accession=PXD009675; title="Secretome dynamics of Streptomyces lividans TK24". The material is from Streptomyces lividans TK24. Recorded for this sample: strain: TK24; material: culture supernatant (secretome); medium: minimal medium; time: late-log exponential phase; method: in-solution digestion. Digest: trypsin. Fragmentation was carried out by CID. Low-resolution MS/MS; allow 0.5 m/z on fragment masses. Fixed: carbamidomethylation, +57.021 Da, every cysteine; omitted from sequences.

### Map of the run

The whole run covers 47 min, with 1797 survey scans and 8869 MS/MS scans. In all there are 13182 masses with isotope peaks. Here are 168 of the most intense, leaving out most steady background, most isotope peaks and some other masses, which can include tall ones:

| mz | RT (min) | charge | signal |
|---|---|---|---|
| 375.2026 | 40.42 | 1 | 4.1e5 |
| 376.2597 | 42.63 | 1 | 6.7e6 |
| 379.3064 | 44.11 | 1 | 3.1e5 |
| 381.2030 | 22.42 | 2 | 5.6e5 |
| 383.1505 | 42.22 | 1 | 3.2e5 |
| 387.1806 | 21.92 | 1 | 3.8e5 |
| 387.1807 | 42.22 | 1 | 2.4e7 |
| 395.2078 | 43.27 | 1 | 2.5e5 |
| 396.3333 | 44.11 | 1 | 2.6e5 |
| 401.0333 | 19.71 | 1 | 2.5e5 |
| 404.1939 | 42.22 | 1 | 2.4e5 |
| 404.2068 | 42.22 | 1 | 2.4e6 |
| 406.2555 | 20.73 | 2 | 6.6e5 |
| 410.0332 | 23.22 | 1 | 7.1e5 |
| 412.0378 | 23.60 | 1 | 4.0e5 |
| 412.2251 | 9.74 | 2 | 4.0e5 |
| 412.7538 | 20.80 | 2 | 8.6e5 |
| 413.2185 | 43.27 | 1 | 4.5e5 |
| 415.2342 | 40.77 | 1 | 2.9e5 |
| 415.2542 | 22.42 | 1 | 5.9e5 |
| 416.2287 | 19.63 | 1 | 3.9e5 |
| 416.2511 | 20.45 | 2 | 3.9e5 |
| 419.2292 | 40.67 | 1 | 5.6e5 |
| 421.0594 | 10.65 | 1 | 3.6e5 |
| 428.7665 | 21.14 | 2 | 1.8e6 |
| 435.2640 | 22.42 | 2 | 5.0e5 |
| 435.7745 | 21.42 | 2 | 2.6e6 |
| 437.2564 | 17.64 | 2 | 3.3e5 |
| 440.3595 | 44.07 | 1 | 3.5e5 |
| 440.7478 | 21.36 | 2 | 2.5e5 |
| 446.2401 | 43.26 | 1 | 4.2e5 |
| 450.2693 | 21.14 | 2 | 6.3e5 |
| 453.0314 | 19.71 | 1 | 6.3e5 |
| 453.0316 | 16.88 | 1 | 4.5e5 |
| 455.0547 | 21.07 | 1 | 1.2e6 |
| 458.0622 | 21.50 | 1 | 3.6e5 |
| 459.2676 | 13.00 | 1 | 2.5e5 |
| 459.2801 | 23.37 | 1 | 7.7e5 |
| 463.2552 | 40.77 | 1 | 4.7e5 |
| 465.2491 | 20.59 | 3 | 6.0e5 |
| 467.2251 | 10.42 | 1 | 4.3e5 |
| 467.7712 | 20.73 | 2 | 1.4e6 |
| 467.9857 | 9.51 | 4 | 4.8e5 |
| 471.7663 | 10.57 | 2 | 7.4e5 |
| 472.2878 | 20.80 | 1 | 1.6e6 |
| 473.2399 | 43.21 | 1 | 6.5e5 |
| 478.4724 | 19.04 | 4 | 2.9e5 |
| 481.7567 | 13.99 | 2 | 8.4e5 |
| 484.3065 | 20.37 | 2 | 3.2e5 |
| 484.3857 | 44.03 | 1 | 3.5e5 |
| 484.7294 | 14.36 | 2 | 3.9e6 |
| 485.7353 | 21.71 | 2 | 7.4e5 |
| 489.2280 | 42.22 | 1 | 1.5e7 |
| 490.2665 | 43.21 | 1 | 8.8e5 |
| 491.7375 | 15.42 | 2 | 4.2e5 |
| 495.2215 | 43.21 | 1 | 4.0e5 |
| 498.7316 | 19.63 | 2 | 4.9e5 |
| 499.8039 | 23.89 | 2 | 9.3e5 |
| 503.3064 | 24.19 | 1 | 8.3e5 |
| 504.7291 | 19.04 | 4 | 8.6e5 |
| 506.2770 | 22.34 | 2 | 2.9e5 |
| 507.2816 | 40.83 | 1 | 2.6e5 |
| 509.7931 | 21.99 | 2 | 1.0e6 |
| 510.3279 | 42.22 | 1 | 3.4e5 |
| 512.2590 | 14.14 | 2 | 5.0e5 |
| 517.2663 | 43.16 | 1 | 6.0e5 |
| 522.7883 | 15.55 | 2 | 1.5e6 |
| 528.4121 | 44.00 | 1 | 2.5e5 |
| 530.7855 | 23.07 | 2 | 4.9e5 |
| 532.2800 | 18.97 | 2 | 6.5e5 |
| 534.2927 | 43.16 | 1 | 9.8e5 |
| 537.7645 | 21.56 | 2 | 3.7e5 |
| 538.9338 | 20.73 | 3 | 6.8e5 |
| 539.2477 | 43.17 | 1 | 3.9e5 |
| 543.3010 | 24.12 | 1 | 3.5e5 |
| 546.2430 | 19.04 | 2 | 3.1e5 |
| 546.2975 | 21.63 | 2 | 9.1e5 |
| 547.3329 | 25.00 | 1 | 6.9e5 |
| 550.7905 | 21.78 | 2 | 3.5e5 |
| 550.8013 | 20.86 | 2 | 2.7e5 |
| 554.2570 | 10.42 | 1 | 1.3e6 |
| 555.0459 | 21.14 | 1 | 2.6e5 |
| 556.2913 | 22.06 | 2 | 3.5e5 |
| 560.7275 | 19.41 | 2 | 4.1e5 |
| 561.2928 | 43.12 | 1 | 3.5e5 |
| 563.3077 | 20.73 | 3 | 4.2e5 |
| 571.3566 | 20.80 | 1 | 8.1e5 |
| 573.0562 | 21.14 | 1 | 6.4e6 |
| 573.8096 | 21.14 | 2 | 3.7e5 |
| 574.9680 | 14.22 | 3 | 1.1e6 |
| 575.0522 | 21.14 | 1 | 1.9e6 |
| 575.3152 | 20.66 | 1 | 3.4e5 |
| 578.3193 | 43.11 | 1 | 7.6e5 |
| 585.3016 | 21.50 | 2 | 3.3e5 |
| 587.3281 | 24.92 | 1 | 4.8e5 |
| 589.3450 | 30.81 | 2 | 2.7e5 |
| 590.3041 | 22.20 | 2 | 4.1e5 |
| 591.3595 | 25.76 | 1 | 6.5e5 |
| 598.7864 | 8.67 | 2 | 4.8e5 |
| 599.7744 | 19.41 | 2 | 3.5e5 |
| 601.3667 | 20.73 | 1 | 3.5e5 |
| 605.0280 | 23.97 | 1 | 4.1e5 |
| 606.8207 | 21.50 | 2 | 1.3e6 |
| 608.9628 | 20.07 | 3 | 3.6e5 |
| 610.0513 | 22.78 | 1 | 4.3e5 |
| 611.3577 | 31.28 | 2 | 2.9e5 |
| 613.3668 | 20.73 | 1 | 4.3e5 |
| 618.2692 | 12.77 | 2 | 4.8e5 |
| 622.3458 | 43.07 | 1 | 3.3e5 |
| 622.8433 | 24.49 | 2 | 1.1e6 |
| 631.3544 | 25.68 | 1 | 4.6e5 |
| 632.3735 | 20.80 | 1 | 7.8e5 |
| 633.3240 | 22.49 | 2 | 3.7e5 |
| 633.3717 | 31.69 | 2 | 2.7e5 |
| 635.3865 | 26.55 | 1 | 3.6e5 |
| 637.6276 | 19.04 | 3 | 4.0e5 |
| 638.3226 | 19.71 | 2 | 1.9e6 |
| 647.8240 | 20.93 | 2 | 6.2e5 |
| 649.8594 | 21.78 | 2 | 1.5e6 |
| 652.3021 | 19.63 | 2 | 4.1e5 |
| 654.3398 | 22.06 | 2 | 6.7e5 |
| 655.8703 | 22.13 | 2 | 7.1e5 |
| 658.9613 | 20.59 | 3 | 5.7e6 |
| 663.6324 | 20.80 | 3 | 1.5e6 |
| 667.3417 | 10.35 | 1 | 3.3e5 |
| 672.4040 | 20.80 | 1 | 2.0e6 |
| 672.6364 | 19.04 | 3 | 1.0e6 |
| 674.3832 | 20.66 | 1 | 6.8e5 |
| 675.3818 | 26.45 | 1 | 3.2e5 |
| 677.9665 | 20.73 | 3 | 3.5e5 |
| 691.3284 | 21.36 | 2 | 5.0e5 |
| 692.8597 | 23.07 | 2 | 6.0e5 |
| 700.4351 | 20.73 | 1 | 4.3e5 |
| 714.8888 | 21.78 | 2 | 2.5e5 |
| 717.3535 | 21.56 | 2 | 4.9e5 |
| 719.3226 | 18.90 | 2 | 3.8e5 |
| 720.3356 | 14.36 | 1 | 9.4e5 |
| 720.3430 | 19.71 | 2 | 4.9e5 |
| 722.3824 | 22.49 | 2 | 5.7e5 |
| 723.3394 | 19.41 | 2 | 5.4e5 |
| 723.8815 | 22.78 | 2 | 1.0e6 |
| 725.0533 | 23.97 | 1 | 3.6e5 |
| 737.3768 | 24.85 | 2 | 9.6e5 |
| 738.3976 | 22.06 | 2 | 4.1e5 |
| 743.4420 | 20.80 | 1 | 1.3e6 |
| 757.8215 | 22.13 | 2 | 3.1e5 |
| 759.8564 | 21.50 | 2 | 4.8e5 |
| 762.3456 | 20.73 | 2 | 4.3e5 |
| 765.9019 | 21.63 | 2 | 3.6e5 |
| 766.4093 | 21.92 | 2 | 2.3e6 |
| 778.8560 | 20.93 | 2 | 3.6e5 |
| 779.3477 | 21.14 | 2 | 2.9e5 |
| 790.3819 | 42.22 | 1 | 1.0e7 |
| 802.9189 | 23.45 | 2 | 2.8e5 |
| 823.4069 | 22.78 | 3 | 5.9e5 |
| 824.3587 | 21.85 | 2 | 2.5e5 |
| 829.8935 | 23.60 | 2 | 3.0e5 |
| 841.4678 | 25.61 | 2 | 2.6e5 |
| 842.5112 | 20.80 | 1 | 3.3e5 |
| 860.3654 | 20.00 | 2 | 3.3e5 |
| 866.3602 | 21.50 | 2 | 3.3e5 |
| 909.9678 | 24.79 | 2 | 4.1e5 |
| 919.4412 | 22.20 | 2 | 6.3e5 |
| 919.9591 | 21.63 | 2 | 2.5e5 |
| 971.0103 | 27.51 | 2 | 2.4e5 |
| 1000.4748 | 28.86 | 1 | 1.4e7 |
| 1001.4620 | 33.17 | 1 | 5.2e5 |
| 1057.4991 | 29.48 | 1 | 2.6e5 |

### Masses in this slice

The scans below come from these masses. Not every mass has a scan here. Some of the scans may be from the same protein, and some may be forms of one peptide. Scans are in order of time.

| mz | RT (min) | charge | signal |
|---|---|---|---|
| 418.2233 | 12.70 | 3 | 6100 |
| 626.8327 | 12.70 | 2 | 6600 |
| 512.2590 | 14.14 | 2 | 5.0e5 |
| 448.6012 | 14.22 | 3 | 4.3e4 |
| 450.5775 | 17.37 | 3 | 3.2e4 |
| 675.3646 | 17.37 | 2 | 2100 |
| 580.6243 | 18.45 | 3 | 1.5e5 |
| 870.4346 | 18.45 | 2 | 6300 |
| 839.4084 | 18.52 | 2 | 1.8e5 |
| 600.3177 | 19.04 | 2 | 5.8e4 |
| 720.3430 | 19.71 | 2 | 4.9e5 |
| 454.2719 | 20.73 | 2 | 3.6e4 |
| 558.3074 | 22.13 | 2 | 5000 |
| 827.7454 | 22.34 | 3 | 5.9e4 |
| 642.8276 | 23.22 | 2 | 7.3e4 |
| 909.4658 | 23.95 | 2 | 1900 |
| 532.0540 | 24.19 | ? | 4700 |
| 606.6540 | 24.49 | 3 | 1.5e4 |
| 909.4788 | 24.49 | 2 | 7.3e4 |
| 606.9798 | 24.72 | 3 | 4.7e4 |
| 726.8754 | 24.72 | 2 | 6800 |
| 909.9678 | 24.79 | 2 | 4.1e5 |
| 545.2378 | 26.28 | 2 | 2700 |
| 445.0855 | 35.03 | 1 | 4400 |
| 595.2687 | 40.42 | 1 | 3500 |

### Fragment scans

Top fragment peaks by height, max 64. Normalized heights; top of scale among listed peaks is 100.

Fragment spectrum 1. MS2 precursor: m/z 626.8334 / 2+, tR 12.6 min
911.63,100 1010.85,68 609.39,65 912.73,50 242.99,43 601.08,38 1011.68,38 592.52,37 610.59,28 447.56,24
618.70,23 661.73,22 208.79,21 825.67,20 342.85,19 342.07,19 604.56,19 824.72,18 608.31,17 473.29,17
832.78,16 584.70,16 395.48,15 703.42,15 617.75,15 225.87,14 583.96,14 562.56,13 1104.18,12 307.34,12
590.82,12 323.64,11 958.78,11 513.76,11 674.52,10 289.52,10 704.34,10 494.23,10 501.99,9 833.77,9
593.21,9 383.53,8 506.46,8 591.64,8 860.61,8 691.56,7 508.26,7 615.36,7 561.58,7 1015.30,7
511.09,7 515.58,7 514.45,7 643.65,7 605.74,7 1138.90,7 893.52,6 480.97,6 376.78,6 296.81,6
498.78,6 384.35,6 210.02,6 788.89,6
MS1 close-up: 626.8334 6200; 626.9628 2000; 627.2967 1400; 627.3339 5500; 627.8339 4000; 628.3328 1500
Labelled peaks: y4 (447.56) | y5 (562.56) | y6 (661.73) | y7 (824.72) | y8 (911.63) | y9 (1010.85) | y10 (1138.90) | b5 (592.52) | b6 (691.56) | y6-H2O (643.65) | b6-NH3 (674.52) | b8-NH3 (860.61) | y8 M+1 (912.73) | y9 M+1 (1011.68)
Potential peptides:
1) NQVSYVDAKTK, 0.99
From: Lipoprotein (SLIV_13700, A0ABN4DSC4)

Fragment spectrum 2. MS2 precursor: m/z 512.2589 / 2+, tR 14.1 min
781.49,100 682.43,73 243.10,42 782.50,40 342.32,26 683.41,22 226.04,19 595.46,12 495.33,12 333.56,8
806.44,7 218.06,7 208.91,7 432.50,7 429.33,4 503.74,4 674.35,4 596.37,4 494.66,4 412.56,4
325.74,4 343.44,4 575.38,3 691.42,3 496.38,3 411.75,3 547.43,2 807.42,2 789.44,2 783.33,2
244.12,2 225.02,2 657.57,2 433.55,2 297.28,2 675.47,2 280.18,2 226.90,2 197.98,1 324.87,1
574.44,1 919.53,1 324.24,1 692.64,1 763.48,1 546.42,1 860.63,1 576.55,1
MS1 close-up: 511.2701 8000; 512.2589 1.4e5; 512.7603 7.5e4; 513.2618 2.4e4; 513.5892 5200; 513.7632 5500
Compared with scan 1, this peptide measures about 229.15 Da lighter. The peaks in common include that scan's b6. Moved by the same mass: scan 1's y4 to 218.06 (y2 here), y6 to 432.50 (y4 here), y7 to 595.46 (y5 here), y8 to 682.43 (y6 here), y9 to 781.49 (y7 here).
Labelled peaks: y2 (218.06) | y4 (432.50) | y5 (595.46) | y6 (682.43) | y7 (781.49) | b2 (243.10) | b3 (342.32) | b4 (429.33) | b6 (691.42) | b7 (806.44) | b2-NH3 (226.04) | b5-NH3 (575.38) | b6-NH3 (674.35) | b7-NH3 (789.44) | y4 M+1 (433.55) | b5-NH3 M+1 (576.55) | y5 M+1 (596.37) | b6-NH3 M+1 (675.47) | y6 M+1 (683.41) | y7 M+1 (782.50) | b7 M+1 (807.42)
Potential peptides:
1) NQVSYVDAK, 0.99
From: Lipoprotein (SLIV_13700, A0ABN4DSC4)

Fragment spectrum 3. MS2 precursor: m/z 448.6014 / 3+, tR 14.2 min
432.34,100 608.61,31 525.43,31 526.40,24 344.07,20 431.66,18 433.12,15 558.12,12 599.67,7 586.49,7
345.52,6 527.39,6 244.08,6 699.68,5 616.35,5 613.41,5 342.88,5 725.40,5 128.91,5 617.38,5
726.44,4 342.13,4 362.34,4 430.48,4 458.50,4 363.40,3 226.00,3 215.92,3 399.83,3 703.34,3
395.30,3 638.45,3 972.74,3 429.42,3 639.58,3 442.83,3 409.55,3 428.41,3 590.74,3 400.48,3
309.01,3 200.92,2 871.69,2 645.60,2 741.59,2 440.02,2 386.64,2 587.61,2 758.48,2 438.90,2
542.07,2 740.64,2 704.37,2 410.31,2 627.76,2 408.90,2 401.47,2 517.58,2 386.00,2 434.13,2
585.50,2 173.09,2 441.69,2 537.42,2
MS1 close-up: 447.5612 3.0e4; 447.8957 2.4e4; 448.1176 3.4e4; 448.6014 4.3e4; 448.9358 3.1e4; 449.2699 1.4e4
Labelled peaks: y3 (345.52) | y4 (458.50) | y5 (586.49) | y6 (699.68) | y10(2+) (558.12) | y11(2+) (608.61) | b6 (645.60) | b7 (758.48) | b4-H2O (428.41) | b4-NH3 (429.42) | y5 M+1 (587.61)
Potential peptides:
1) KTSEAQIKITPK, 0.99
From: Lipoprotein (SLIV_13700, A0ABN4DSC4)

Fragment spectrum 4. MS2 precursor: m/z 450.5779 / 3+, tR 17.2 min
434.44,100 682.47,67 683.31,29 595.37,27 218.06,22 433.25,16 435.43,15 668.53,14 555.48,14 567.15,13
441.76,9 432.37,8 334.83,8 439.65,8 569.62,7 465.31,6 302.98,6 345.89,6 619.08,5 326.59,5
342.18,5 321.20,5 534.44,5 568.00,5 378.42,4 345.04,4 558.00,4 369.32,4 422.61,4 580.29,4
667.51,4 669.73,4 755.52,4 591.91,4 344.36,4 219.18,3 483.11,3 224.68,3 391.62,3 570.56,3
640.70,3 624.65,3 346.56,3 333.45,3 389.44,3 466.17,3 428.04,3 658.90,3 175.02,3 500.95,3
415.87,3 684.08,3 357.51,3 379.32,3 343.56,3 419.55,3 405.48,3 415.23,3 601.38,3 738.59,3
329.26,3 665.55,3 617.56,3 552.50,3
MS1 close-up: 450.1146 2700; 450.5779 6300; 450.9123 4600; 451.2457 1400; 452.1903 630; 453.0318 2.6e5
Relative to scan 2, the neutral mass is about 326.21 Da heavier. The peaks in common include that scan's y4, y5 and y6. Moved by the same mass: that scan's b3 to 668.53 (b6 here), b4 to 755.52 (b7 here).
Labelled peaks: y4 (432.37) | y5 (595.37) | y6 (682.47) | b6 (668.53) | b6(2+) (334.83) | b7 (755.52) | b10(2+) (567.15) | b6 M+1 (669.73) | y6 M+1 (683.31)
Potential peptides:
1) IGRNQVSYVDAK, 0.99
From: Lipoprotein (SLIV_13700, A0ABN4DSC4)

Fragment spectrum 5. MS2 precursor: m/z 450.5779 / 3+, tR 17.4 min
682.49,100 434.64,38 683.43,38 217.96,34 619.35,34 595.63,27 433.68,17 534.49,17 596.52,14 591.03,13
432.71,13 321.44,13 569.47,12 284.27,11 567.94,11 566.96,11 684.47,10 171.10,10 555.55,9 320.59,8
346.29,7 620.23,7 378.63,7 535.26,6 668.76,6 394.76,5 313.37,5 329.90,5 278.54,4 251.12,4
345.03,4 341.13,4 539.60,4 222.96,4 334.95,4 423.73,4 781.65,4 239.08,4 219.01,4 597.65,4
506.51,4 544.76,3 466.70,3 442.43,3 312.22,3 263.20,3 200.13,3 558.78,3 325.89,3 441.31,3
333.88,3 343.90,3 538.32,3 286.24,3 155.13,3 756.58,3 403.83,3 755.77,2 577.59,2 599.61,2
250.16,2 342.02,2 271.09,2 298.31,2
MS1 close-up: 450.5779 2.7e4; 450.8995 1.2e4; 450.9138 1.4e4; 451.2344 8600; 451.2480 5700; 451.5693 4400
The same precursor as scan 4 and at about the same time. Shared peaks include scan 4's b10(2+), y5 and y6.
Labelled peaks: y2 (217.96) | y5 (595.63) | y6 (682.49) | y7 (781.65) | b2 (171.10) | b4 (441.31) | b5 (569.47) | b10(2+) (566.96) | y5 M+1 (596.52) | y6 M+1 (683.43)
Potential peptides:
1) IGRNQVSYVDAK, 0.99
From: Lipoprotein (SLIV_13700, A0ABN4DSC4)

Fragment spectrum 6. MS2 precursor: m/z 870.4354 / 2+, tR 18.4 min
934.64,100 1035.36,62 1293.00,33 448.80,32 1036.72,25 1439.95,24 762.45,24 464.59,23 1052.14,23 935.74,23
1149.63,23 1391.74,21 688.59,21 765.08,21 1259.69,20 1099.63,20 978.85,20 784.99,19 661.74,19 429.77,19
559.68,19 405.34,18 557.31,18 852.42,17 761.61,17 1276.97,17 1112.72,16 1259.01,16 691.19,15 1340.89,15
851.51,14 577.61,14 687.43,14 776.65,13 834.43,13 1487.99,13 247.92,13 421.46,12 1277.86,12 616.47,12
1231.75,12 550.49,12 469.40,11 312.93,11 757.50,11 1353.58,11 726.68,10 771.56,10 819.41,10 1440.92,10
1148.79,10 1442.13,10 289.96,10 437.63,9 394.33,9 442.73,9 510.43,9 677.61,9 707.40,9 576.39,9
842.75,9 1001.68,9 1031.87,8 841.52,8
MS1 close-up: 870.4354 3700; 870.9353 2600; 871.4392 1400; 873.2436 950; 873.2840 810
Labelled peaks: y7 (762.45) | y9 (934.64) | y10 (1035.36) | y11 (1148.79) | y12 (1276.97) | y13 (1439.95) | b4 (464.59) | b9 (978.85) | b12 (1293.00) | b6-NH3 (688.59) | b10-H2O (1031.87) | a6 (677.61) | y9 M+1 (935.74) | y12 M+1 (1277.86) | y13 M+1 (1440.92)
Potential peptides:
1) ATKYQITATAQDSEGR, 0.99
From: Lipoprotein (SLIV_13700, A0ABN4DSC4)

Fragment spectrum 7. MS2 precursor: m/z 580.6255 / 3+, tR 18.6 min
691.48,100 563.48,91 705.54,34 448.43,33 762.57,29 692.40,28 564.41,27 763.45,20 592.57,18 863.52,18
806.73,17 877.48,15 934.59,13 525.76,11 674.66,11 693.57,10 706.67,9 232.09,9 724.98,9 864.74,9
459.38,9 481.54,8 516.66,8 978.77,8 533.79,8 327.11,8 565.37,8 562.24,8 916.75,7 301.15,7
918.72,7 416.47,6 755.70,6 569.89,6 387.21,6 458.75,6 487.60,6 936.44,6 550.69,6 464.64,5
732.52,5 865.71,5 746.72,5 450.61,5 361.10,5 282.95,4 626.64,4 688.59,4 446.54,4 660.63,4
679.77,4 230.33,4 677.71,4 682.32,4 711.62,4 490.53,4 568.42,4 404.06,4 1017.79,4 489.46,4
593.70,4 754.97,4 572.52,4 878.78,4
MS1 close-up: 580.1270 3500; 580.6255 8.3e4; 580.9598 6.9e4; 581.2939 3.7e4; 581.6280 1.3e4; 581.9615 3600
The same neutral mass as scan 6, in a different charge state and at about the same time. Shared peaks include that scan's b9, y7 and y9.
Labelled peaks: y2 (232.09) | y4 (448.43) | y5 (563.48) | y6 (691.48) | y7 (762.57) | y8 (863.52) | y9 (934.59) | b5 (592.57) | b6 (705.54) | b7 (806.73) | b8 (877.48) | b9 (978.77) | b10(2+) (525.76) | b6-NH3 (688.59) | b10-H2O(2+) (516.66) | y5 M+1 (564.41) | b5 M+1 (593.70) | y6 M+1 (692.40) | b6 M+1 (706.67)
Potential peptides:
1) ATKYQITATAQDSEGR, 0.99
From: Lipoprotein (SLIV_13700, A0ABN4DSC4)

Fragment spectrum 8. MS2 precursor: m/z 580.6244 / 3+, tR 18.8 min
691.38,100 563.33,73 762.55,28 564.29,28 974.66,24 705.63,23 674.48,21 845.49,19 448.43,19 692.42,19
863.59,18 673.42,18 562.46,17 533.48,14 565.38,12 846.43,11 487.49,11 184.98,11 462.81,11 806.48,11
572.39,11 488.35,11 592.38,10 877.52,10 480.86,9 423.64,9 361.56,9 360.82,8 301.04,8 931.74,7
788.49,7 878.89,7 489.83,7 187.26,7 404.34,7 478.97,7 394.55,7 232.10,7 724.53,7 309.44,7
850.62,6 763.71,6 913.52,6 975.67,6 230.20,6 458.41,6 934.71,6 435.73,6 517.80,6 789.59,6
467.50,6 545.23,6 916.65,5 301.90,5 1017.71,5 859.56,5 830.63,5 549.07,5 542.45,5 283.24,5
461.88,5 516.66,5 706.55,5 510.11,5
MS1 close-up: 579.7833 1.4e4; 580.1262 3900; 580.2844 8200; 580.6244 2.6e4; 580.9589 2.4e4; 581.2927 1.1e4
Same precursor as scan 7 and at about the same time. Recurring here: scan 7's b5, b7, b8, y4, y5, y6, y7 and y8.
Labelled peaks: y4 (448.43) | y5 (563.33) | y6 (691.38) | y7 (762.55) | y8 (863.59) | b5 (592.38) | b7 (806.48) | b8 (877.52) | b9(2+) (489.83) | y6-H2O (673.42) | y8-H2O (845.49) | b3-H2O (283.24) | b7-H2O (788.49) | b8-H2O (859.56) | b9-H2O(2+) (480.86) | y5 M+1 (564.29) | y6 M+1 (692.42) | y7 M+1 (763.71) | y8-H2O M+1 (846.43)
Potential peptides:
1) ATKYQITATAQDSEGR, 0.99
From: Lipoprotein (SLIV_13700, A0ABN4DSC4)

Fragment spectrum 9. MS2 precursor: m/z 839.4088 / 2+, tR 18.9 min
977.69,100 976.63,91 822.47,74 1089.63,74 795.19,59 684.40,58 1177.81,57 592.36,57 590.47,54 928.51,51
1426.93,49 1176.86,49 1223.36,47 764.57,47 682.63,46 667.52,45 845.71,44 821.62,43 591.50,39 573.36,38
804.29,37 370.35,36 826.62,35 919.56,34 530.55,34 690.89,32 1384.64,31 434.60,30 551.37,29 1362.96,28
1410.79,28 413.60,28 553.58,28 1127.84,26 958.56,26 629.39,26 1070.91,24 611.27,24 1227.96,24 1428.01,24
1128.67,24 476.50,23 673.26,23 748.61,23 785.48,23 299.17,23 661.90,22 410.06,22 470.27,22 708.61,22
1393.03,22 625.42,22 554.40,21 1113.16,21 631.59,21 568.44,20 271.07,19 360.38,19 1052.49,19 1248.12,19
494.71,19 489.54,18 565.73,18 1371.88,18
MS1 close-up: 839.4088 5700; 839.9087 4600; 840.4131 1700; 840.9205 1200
Labelled peaks: y4 (434.60) | y6 (590.47) | y8 (748.61) | y10 (976.63) | y11 (1089.63) | y12 (1176.86) | y10-H2O (958.56) | b4-H2O (299.17) | b8-H2O (684.40)
Potential peptides:
1) GGSDNASINNSAGVTVSK, 0.90
From: Lipoprotein (SLIV_13700, A0ABN4DSC4)

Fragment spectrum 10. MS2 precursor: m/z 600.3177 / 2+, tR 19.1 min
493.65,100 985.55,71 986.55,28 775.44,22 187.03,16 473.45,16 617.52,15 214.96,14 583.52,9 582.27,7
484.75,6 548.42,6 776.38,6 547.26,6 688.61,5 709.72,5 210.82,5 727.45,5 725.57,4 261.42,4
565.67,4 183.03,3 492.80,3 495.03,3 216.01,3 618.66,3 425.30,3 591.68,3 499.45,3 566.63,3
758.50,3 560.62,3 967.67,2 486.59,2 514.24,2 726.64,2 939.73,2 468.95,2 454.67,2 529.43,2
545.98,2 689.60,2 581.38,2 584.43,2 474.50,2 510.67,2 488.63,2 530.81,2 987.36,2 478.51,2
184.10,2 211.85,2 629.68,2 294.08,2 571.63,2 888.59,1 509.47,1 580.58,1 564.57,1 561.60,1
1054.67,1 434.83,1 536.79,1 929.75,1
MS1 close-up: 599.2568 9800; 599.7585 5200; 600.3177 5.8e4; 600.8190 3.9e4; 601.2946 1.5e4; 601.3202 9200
Labelled peaks: y2 (261.42) | y4 (473.45) | y5 (560.62) | y6 (617.52) | y7 (688.61) | y8 (775.44) | y10 (985.55) | y10(2+) (493.65) | b2 (214.96) | b4 (425.30) | b6 (583.52) | b8 (727.45) | y8-NH3 (758.50) | y10-H2O (967.67) | b6-H2O (565.67) | b8-H2O (709.72) | a2 (187.03) | precursor-H2O(2+) (591.68) | y4 M+1 (474.50) | b6 M+1 (584.43) | y6 M+1 (618.66) | y7 M+1 (689.60) | y8 M+1 (776.38) | y10 M+1 (986.55)
Potential peptides:
1) TIPISAGSPDNK, 0.99
From: Lipoprotein (SLIV_13700, A0ABN4DSC4)

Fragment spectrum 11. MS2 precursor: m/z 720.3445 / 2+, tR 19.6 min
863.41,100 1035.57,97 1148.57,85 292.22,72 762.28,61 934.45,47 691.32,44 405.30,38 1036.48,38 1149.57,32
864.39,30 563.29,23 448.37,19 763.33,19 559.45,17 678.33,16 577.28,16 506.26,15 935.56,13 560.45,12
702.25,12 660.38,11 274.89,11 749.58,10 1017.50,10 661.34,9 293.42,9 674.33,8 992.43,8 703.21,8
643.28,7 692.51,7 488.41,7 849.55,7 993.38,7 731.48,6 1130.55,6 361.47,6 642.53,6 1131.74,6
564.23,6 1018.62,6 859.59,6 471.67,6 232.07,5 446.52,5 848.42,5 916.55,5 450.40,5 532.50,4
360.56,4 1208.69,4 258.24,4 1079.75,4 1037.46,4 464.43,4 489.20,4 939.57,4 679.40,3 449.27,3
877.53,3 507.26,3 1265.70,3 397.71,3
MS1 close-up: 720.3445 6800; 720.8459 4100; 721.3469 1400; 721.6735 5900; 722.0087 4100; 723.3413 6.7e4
Relative to scan 8, this peptide measures about 300.18 Da lighter. Shared peaks include that scan's y4, y5, y6, y7 and y8. Shifted by that mass: scan 8's b5 to 292.22 (b2 here), b7 to 506.26 (b4 here), b8 to 577.28 (b5 here).
Labelled peaks: y2 (232.07) | y4 (448.37) | y5 (563.29) | y6 (691.32) | y7 (762.28) | y8 (863.41) | y9 (934.45) | y10 (1035.57) | y11 (1148.57) | b2 (292.22) | b3 (405.30) | b4 (506.26) | b5 (577.28) | b6 (678.33) | b7 (749.58) | b8 (877.53) | b9 (992.43) | b11 (1208.69) | b12 (1265.70) | y6-NH3 (674.33) | y9-H2O (916.55) | y10-H2O (1017.50) | y11-H2O (1130.55) | b4-H2O (488.41) | b5-H2O (559.45) | b6-H2O (660.38) | b7-H2O (731.48) | b8-H2O (859.59) | a8 (849.55) | y4 M+1 (449.27) | b4 M+1 (507.26) | y5 M+1 (564.23) | b6 M+1 (679.40) | y6 M+1 (692.51) | y7 M+1 (763.33) | y8 M+1 (864.39) | y9 M+1 (935.56) | y10-H2O M+1 (1018.62) | y10 M+1 (1036.48) | y11 M+1 (1149.57)
Potential peptides:
1) YQITATAQDSEGR, 0.99
From: Lipoprotein (SLIV_13700, A0ABN4DSC4)

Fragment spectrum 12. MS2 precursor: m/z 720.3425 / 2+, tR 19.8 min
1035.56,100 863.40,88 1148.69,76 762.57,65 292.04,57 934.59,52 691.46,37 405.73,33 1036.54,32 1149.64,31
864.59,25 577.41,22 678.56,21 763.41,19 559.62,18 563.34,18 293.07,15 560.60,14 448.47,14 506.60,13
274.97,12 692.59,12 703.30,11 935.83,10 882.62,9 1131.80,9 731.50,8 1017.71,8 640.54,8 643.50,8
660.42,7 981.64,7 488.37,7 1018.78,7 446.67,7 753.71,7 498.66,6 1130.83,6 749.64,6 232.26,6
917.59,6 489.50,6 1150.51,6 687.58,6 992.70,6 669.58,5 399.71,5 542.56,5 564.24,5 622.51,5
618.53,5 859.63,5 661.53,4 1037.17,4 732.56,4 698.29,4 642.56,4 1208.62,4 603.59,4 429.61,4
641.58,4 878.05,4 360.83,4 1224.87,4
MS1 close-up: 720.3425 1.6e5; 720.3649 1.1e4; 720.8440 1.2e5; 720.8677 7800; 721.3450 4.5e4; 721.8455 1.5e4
The same precursor as scan 11 and at about the same time. The peaks in common include that scan's y4, y5, y6, y7, y8, y9, y10 and y11.
Labelled peaks: y2 (232.26) | y4 (448.47) | y5 (563.34) | y6 (691.46) | y7 (762.57) | y8 (863.40) | y9 (934.59) | y10 (1035.56) | y11 (1148.69) | b2 (292.04) | b4 (506.60) | b5 (577.41) | b6 (678.56) | b7 (749.64) | b9 (992.70) | b11 (1208.62) | y9-NH3 (917.59) | y10-H2O (1017.71) | y11-H2O (1130.83) | y11-NH3 (1131.80) | b4-H2O (488.37) | b5-H2O (559.62) | b6-H2O (660.42) | b7-H2O (731.50) | b8-H2O (859.63) | y5 M+1 (564.24) | y6 M+1 (692.59) | y7 M+1 (763.41) | y8 M+1 (864.59) | y10 M+1 (1036.54) | y11 M+1 (1149.64)
Potential peptides:
1) YQITATAQDSEGR, 0.99
From: Lipoprotein (SLIV_13700, A0ABN4DSC4)

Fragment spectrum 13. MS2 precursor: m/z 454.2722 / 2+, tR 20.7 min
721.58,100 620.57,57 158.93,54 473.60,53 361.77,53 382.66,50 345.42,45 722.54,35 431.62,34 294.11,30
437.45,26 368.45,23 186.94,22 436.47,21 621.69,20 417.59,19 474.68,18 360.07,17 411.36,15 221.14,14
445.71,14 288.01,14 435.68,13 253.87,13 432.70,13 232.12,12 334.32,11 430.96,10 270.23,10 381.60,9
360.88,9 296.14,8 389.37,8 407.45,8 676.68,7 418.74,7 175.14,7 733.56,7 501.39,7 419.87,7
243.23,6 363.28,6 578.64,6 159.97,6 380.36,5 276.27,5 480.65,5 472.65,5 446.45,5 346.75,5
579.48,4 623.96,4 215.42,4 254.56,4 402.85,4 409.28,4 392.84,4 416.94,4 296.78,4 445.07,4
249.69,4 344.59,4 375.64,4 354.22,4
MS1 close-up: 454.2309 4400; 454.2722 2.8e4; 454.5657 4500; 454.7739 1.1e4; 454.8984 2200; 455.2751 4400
Labelled peaks: y1 (175.14) | y2 (232.12) | y3 (345.42) | y4 (473.60) | y5 (620.57) | y6 (721.58) | b6 (676.68) | b7 (733.56) | b3-H2O (270.23) | precursor-H2O(2+) (445.71) | y4 M+1 (474.68) | y5 M+1 (621.69) | y6 M+1 (722.54)
Potential peptides:
1) SVTFKIGR, 0.99
From: Lipoprotein (SLIV_13700, A0ABN4DSC4)

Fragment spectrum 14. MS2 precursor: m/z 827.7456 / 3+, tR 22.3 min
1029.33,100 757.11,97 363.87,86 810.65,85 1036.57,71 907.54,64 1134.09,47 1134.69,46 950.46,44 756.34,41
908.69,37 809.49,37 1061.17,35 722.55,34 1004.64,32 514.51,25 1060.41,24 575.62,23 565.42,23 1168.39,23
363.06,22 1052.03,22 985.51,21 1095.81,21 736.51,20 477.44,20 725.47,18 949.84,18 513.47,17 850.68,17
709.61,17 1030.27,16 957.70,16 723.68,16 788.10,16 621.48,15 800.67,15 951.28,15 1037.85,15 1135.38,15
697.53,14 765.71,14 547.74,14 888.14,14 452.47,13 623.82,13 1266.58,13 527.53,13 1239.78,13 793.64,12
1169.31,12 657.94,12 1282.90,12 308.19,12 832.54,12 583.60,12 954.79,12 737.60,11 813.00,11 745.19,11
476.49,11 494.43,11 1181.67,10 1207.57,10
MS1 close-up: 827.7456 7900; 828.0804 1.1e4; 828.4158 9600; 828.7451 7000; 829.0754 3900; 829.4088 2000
Labelled peaks: y3 (363.06) | y4 (476.49) | y5 (575.62) | y6 (722.55) | y7 (850.68) | y8 (907.54) | y9 (1036.57) | y18(2+) (985.51) | y19(2+) (1029.33) | y21(2+) (1134.09) | b6 (583.60) | b11(2+) (527.53) | b13 (1282.90) | b15(2+) (788.10) | b20(2+) (1060.41) | b22(2+) (1168.39) | y7-H2O (832.54) | b5-H2O (494.43) | b6-H2O (565.42) | y8 M+1 (908.69)
Potential peptides:
1) TIPISAGSPDNKTYEGQM[Oxidation]VISEK, 0.99
From: Lipoprotein (SLIV_13700, A0ABN4DSC4)

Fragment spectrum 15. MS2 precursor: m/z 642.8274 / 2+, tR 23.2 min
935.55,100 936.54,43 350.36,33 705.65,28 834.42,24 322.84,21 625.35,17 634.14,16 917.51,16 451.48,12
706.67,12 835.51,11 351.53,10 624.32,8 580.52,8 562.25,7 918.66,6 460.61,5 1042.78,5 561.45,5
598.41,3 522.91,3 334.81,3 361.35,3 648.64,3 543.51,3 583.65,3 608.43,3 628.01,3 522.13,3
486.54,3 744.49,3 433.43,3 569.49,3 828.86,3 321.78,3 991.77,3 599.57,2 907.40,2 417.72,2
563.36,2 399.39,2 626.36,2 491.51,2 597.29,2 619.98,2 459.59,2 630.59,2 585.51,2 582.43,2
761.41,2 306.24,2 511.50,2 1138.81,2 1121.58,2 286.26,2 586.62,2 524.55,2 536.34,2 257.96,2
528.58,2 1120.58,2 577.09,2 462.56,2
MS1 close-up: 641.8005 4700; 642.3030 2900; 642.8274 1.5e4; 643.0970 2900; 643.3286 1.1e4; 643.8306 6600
Labelled peaks: y3 (361.35) | y4 (460.61) | y6 (648.64) | y7 (705.65) | y8 (834.42) | y9 (935.55) | b2 (350.36) | b3 (451.48) | b4 (580.52) | b10 (1138.81) | y5-H2O (543.51) | y6-H2O (630.59) | b3-H2O (433.43) | precursor-H2O(2+) (634.14) | b2 M+1 (351.53) | y7 M+1 (706.67) | y8 M+1 (835.51) | y9 M+1 (936.54)
Potential peptides:
1) YWTEGSTVTLK, 0.99
From: Lipoprotein (SLIV_13700, A0ABN4DSC4)

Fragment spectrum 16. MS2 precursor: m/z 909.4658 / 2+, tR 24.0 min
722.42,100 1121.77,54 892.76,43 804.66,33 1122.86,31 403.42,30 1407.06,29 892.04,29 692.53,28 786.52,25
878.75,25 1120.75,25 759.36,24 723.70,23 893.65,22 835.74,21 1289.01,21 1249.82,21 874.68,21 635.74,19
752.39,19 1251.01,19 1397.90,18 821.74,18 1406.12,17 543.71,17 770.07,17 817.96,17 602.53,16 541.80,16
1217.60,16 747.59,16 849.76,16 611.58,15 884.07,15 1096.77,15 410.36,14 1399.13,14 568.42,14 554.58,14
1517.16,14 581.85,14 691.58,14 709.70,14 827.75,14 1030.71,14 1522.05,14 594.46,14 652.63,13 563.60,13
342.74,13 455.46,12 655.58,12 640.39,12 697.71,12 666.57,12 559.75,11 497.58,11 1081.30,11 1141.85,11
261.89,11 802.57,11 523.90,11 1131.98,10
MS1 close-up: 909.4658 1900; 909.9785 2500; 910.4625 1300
Labelled peaks: y3 (403.42) | y6 (722.42) | y7 (821.74) | y8 (878.75) | y11 (1120.75) | y12 (1249.82) | y14 (1406.12) | b12 (1096.77) | y7-NH3 (804.66) | b15-H2O (1397.90) | y12 M+1 (1251.01)
Potential peptides:
1) LALDGVEGANGVYGVQQK, 0.90
From: Lipoprotein (SLIV_13700, A0ABN4DSC4)

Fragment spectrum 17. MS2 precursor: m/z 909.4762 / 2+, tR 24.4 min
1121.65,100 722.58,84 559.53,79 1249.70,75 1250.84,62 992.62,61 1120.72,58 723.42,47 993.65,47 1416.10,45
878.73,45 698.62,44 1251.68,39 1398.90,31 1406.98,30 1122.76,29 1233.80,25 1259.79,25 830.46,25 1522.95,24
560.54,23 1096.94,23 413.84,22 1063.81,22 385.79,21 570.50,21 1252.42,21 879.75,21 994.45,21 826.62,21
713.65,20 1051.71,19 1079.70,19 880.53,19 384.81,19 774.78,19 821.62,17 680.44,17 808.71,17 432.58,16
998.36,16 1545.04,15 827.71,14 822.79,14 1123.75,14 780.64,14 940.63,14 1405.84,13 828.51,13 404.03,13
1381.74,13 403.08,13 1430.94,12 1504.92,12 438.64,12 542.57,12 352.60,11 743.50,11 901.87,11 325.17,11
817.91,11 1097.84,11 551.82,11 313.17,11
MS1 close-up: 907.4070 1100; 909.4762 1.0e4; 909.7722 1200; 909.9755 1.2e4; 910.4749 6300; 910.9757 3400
Same precursor as scan 16 and at about the same time. The peaks in common include scan 16's b12, y6, y7, y8, y11, y12 and y14.
Labelled peaks: y5 (559.53) | y6 (722.58) | y7 (821.62) | y8 (878.73) | y9 (992.62) | y10 (1063.81) | y11 (1120.72) | y12 (1249.70) | y14 (1405.84) | y16(2+) (817.91) | b7 (698.62) | b9 (826.62) | b10 (940.63) | b12 (1096.94) | b13 (1259.79) | b15 (1416.10) | y5-NH3 (542.57) | b7-H2O (680.44) | b12-NH3 (1079.70) | b15-NH3 (1398.90) | b9-H2O or y16-H2O(2+) (808.71) | y5 M+1 (560.54) | y6 M+1 (723.42) | y8 M+1 (879.75) | y9 M+1 (993.65) | b12 M+1 (1097.84) | y12 M+1 (1250.84)
Potential peptides:
1) LALDGVEGANGVYGVQQK, 0.99
From: Lipoprotein (SLIV_13700, A0ABN4DSC4)

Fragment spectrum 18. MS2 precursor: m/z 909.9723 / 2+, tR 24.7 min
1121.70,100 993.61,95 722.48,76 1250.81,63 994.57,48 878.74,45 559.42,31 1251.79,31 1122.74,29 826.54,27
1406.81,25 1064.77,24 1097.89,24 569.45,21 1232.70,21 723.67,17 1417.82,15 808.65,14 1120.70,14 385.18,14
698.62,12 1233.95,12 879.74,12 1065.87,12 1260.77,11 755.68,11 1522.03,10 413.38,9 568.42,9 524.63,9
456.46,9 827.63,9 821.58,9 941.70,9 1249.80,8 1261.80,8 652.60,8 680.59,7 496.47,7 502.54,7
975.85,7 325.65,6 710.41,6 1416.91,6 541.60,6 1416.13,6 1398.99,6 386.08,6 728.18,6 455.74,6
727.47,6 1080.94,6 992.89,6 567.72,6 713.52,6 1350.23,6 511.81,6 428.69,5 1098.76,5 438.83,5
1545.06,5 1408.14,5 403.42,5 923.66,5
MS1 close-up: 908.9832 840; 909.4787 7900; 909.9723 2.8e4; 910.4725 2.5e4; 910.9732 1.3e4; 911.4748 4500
Relative to scan 17, the neutral mass is about 0.99 Da heavier. Recurring here: that scan's b7, b9, y5, y6, y7 and y8.
Labelled peaks: y3 (403.42) | y4 (502.54) | y5 (559.42) | y6 (722.48) | y7 (821.58) | y8 (878.74) | y9 (993.61) | y10 (1064.77) | y11 (1121.70) | y12 (1250.81) | y14 (1406.81) | y15 (1522.03) | b4 (413.38) | b6 (569.45) | b7 (698.62) | b8 (755.68) | b9 (826.54) | b10 (941.70) | b13 (1260.77) | b15 (1416.91) | b16 (1545.06) | y12-H2O (1232.70) | b7-H2O (680.59) | b9-H2O (808.65) | b10-H2O (923.66) | a8 (727.47) | y6 M+1 (723.67) | b9 M+1 (827.63) | y8 M+1 (879.74) | y9 M+1 (994.57) | y10 M+1 (1065.87) | y11 M+1 (1122.74) | y12 M+1 (1251.79) | b13 M+1 (1261.80)
Potential peptides:
1) LALDGVEGAN[Deamidated]GVYGVQQK, 0.90
From: Lipoprotein (SLIV_13700, A0ABN4DSC4)

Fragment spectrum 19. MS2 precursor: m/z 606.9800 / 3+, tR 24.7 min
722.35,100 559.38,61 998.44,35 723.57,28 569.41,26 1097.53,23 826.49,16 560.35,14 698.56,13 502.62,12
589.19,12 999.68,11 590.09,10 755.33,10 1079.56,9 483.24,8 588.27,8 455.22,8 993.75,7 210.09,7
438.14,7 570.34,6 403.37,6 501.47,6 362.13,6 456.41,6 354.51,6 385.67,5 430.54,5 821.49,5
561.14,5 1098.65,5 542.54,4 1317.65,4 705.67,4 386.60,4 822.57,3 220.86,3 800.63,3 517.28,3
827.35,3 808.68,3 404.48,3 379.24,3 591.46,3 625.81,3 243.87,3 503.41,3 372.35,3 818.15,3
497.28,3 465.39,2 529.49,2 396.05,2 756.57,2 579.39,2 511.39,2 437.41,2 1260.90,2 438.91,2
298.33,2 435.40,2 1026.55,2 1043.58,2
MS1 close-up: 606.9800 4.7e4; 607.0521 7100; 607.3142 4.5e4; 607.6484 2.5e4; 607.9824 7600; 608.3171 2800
The same neutral mass as scan 18, in a different charge state and at about the same time. The peaks in common include that scan's b8, b9, y3, y4, y5, y6, y7 and y9.
Labelled peaks: y3 (403.37) | y4 (502.62) | y5 (559.38) | y6 (722.35) | y7 (821.49) | y9 (993.75) | y9(2+) (497.28) | y12(2+) (625.81) | y16(2+) (818.15) | b3 (298.33) | b6 (569.41) | b7 (698.56) | b8 (755.33) | b9 (826.49) | b11 (998.44) | b12 (1097.53) | b14 (1317.65) | b12-H2O (1079.56) | y5 M+1 (560.35) | b6 M+1 (570.34) | b9 M+1 (827.35) | b12 M+1 (1098.65)
Potential peptides:
1) LALDGVEGAN[Deamidated]GVYGVQQK, 0.95
From: Lipoprotein (SLIV_13700, A0ABN4DSC4)

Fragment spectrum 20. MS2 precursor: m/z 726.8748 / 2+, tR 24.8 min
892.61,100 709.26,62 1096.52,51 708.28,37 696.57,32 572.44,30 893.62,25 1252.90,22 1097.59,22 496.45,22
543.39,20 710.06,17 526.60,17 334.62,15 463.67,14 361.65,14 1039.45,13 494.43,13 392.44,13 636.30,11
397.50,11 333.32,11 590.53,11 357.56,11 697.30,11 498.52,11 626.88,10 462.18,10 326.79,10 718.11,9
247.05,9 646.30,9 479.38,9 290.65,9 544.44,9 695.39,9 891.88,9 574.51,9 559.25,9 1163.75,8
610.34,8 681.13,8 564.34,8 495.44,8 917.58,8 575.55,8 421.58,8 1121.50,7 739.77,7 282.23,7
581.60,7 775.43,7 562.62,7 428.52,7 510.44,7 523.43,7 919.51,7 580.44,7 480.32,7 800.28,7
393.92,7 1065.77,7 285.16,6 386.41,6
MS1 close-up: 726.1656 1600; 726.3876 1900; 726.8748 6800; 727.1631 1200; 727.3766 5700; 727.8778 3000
Labelled peaks: y4 (496.45) | y6 (696.57) | y8 (892.61) | y10 (1096.52) | y12 (1252.90) | b4 (357.56) | y3-NH3 (392.44) | y4-NH3 (479.38) | b6-H2O (543.39) | a5 (386.41) | precursor-H2O(2+) (718.11) | b6-H2O M+1 (544.44) | y8 M+1 (893.62) | y10 M+1 (1097.59)
Potential peptides:
1) TVGVGM[Oxidation]PVSISFDK, 0.90
From: Lipoprotein (SLIV_13700, A0ABN4DSC4)

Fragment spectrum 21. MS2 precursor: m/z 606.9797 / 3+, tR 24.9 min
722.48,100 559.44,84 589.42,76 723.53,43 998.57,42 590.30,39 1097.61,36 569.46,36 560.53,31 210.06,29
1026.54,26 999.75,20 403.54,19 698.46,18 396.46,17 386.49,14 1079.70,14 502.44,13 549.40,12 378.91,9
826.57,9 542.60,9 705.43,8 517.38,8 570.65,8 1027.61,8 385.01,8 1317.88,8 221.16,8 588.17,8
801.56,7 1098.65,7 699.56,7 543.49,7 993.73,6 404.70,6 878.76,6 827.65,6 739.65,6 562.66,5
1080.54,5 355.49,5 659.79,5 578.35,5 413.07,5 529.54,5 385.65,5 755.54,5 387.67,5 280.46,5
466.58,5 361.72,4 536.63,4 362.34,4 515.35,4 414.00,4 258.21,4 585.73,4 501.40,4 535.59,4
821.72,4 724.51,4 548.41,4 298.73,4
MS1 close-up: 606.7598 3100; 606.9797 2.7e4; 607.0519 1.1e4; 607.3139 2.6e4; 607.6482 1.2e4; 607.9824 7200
The same precursor as scan 19 and at about the same time. The peaks in common include that scan's b9, b11, b12, b14, y4, y5, y6 and y9.
Labelled peaks: y4 (502.44) | y5 (559.44) | y6 (722.48) | y9 (993.73) | b6 (569.46) | b7 (698.46) | b8 (755.54) | b9 (826.57) | b11 (998.57) | b12 (1097.61) | b12(2+) (549.40) | b14 (1317.88) | y2-NH3 (258.21) | y6-NH3 (705.43) | b12-H2O (1079.70) | y5 M+1 (560.53) | b6 M+1 (570.65) | b7 M+1 (699.56) | y6 M+1 (723.53) | b9 M+1 (827.65) | b11 M+1 (999.75) | b12-H2O M+1 (1080.54) | b12 M+1 (1098.65)
Potential peptides:
1) LALDGVEGAN[Deamidated]GVYGVQQK, 0.98
From: Lipoprotein (SLIV_13700, A0ABN4DSC4)

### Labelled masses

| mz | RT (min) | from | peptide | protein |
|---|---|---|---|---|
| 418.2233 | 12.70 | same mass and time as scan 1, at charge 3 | NQVSYVDAKTK | Lipoprotein (A0ABN4DSC4) |
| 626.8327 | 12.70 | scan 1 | NQVSYVDAKTK | Lipoprotein (A0ABN4DSC4) |
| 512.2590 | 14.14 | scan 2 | NQVSYVDAK | Lipoprotein (A0ABN4DSC4) |
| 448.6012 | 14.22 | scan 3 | KTSEAQIKITPK | Lipoprotein (A0ABN4DSC4) |
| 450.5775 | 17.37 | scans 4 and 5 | IGRNQVSYVDAK | Lipoprotein (A0ABN4DSC4) |
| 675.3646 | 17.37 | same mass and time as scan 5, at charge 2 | IGRNQVSYVDAK | Lipoprotein (A0ABN4DSC4) |
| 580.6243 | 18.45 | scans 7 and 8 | ATKYQITATAQDSEGR | Lipoprotein (A0ABN4DSC4) |
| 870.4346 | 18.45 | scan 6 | ATKYQITATAQDSEGR | Lipoprotein (A0ABN4DSC4) |
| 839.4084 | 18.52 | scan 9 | GGSDNASINNSAGVTVSK | Lipoprotein (A0ABN4DSC4) |
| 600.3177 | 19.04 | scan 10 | TIPISAGSPDNK | Lipoprotein (A0ABN4DSC4) |
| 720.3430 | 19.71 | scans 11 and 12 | YQITATAQDSEGR | Lipoprotein (A0ABN4DSC4) |
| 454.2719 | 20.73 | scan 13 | SVTFKIGR | Lipoprotein (A0ABN4DSC4) |
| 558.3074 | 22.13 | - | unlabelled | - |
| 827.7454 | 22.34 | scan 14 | TIPISAGSPDNKTYEGQM[Oxidation]VISEK | Lipoprotein (A0ABN4DSC4) |
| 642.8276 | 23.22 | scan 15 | YWTEGSTVTLK | Lipoprotein (A0ABN4DSC4) |
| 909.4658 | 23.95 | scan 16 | LALDGVEGANGVYGVQQK | Lipoprotein (A0ABN4DSC4) |
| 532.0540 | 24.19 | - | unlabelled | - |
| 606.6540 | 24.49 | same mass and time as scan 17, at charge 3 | LALDGVEGANGVYGVQQK | Lipoprotein (A0ABN4DSC4) |
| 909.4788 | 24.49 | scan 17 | LALDGVEGANGVYGVQQK | Lipoprotein (A0ABN4DSC4) |
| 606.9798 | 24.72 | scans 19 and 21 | LALDGVEGAN[Deamidated]GVYGVQQK | Lipoprotein (A0ABN4DSC4) |
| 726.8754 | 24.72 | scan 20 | TVGVGM[Oxidation]PVSISFDK | Lipoprotein (A0ABN4DSC4) |
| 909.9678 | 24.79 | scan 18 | LALDGVEGAN[Deamidated]GVYGVQQK | Lipoprotein (A0ABN4DSC4) |
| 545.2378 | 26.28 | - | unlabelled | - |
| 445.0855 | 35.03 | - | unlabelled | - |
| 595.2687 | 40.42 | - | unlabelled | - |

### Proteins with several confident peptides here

- Scans 1, 2, 3, 4, 5, 6, 7, 8, 9, 10, 11, 12, 13, 14, 15, 16, 17, 18, 19, 20 and 21: 13 peptides of Lipoprotein (SLIV_13700, A0ABN4DSC4). These scans cover residues 52-81, 117-132, 160-173, 212-259 and 272-294 of its 414 residues.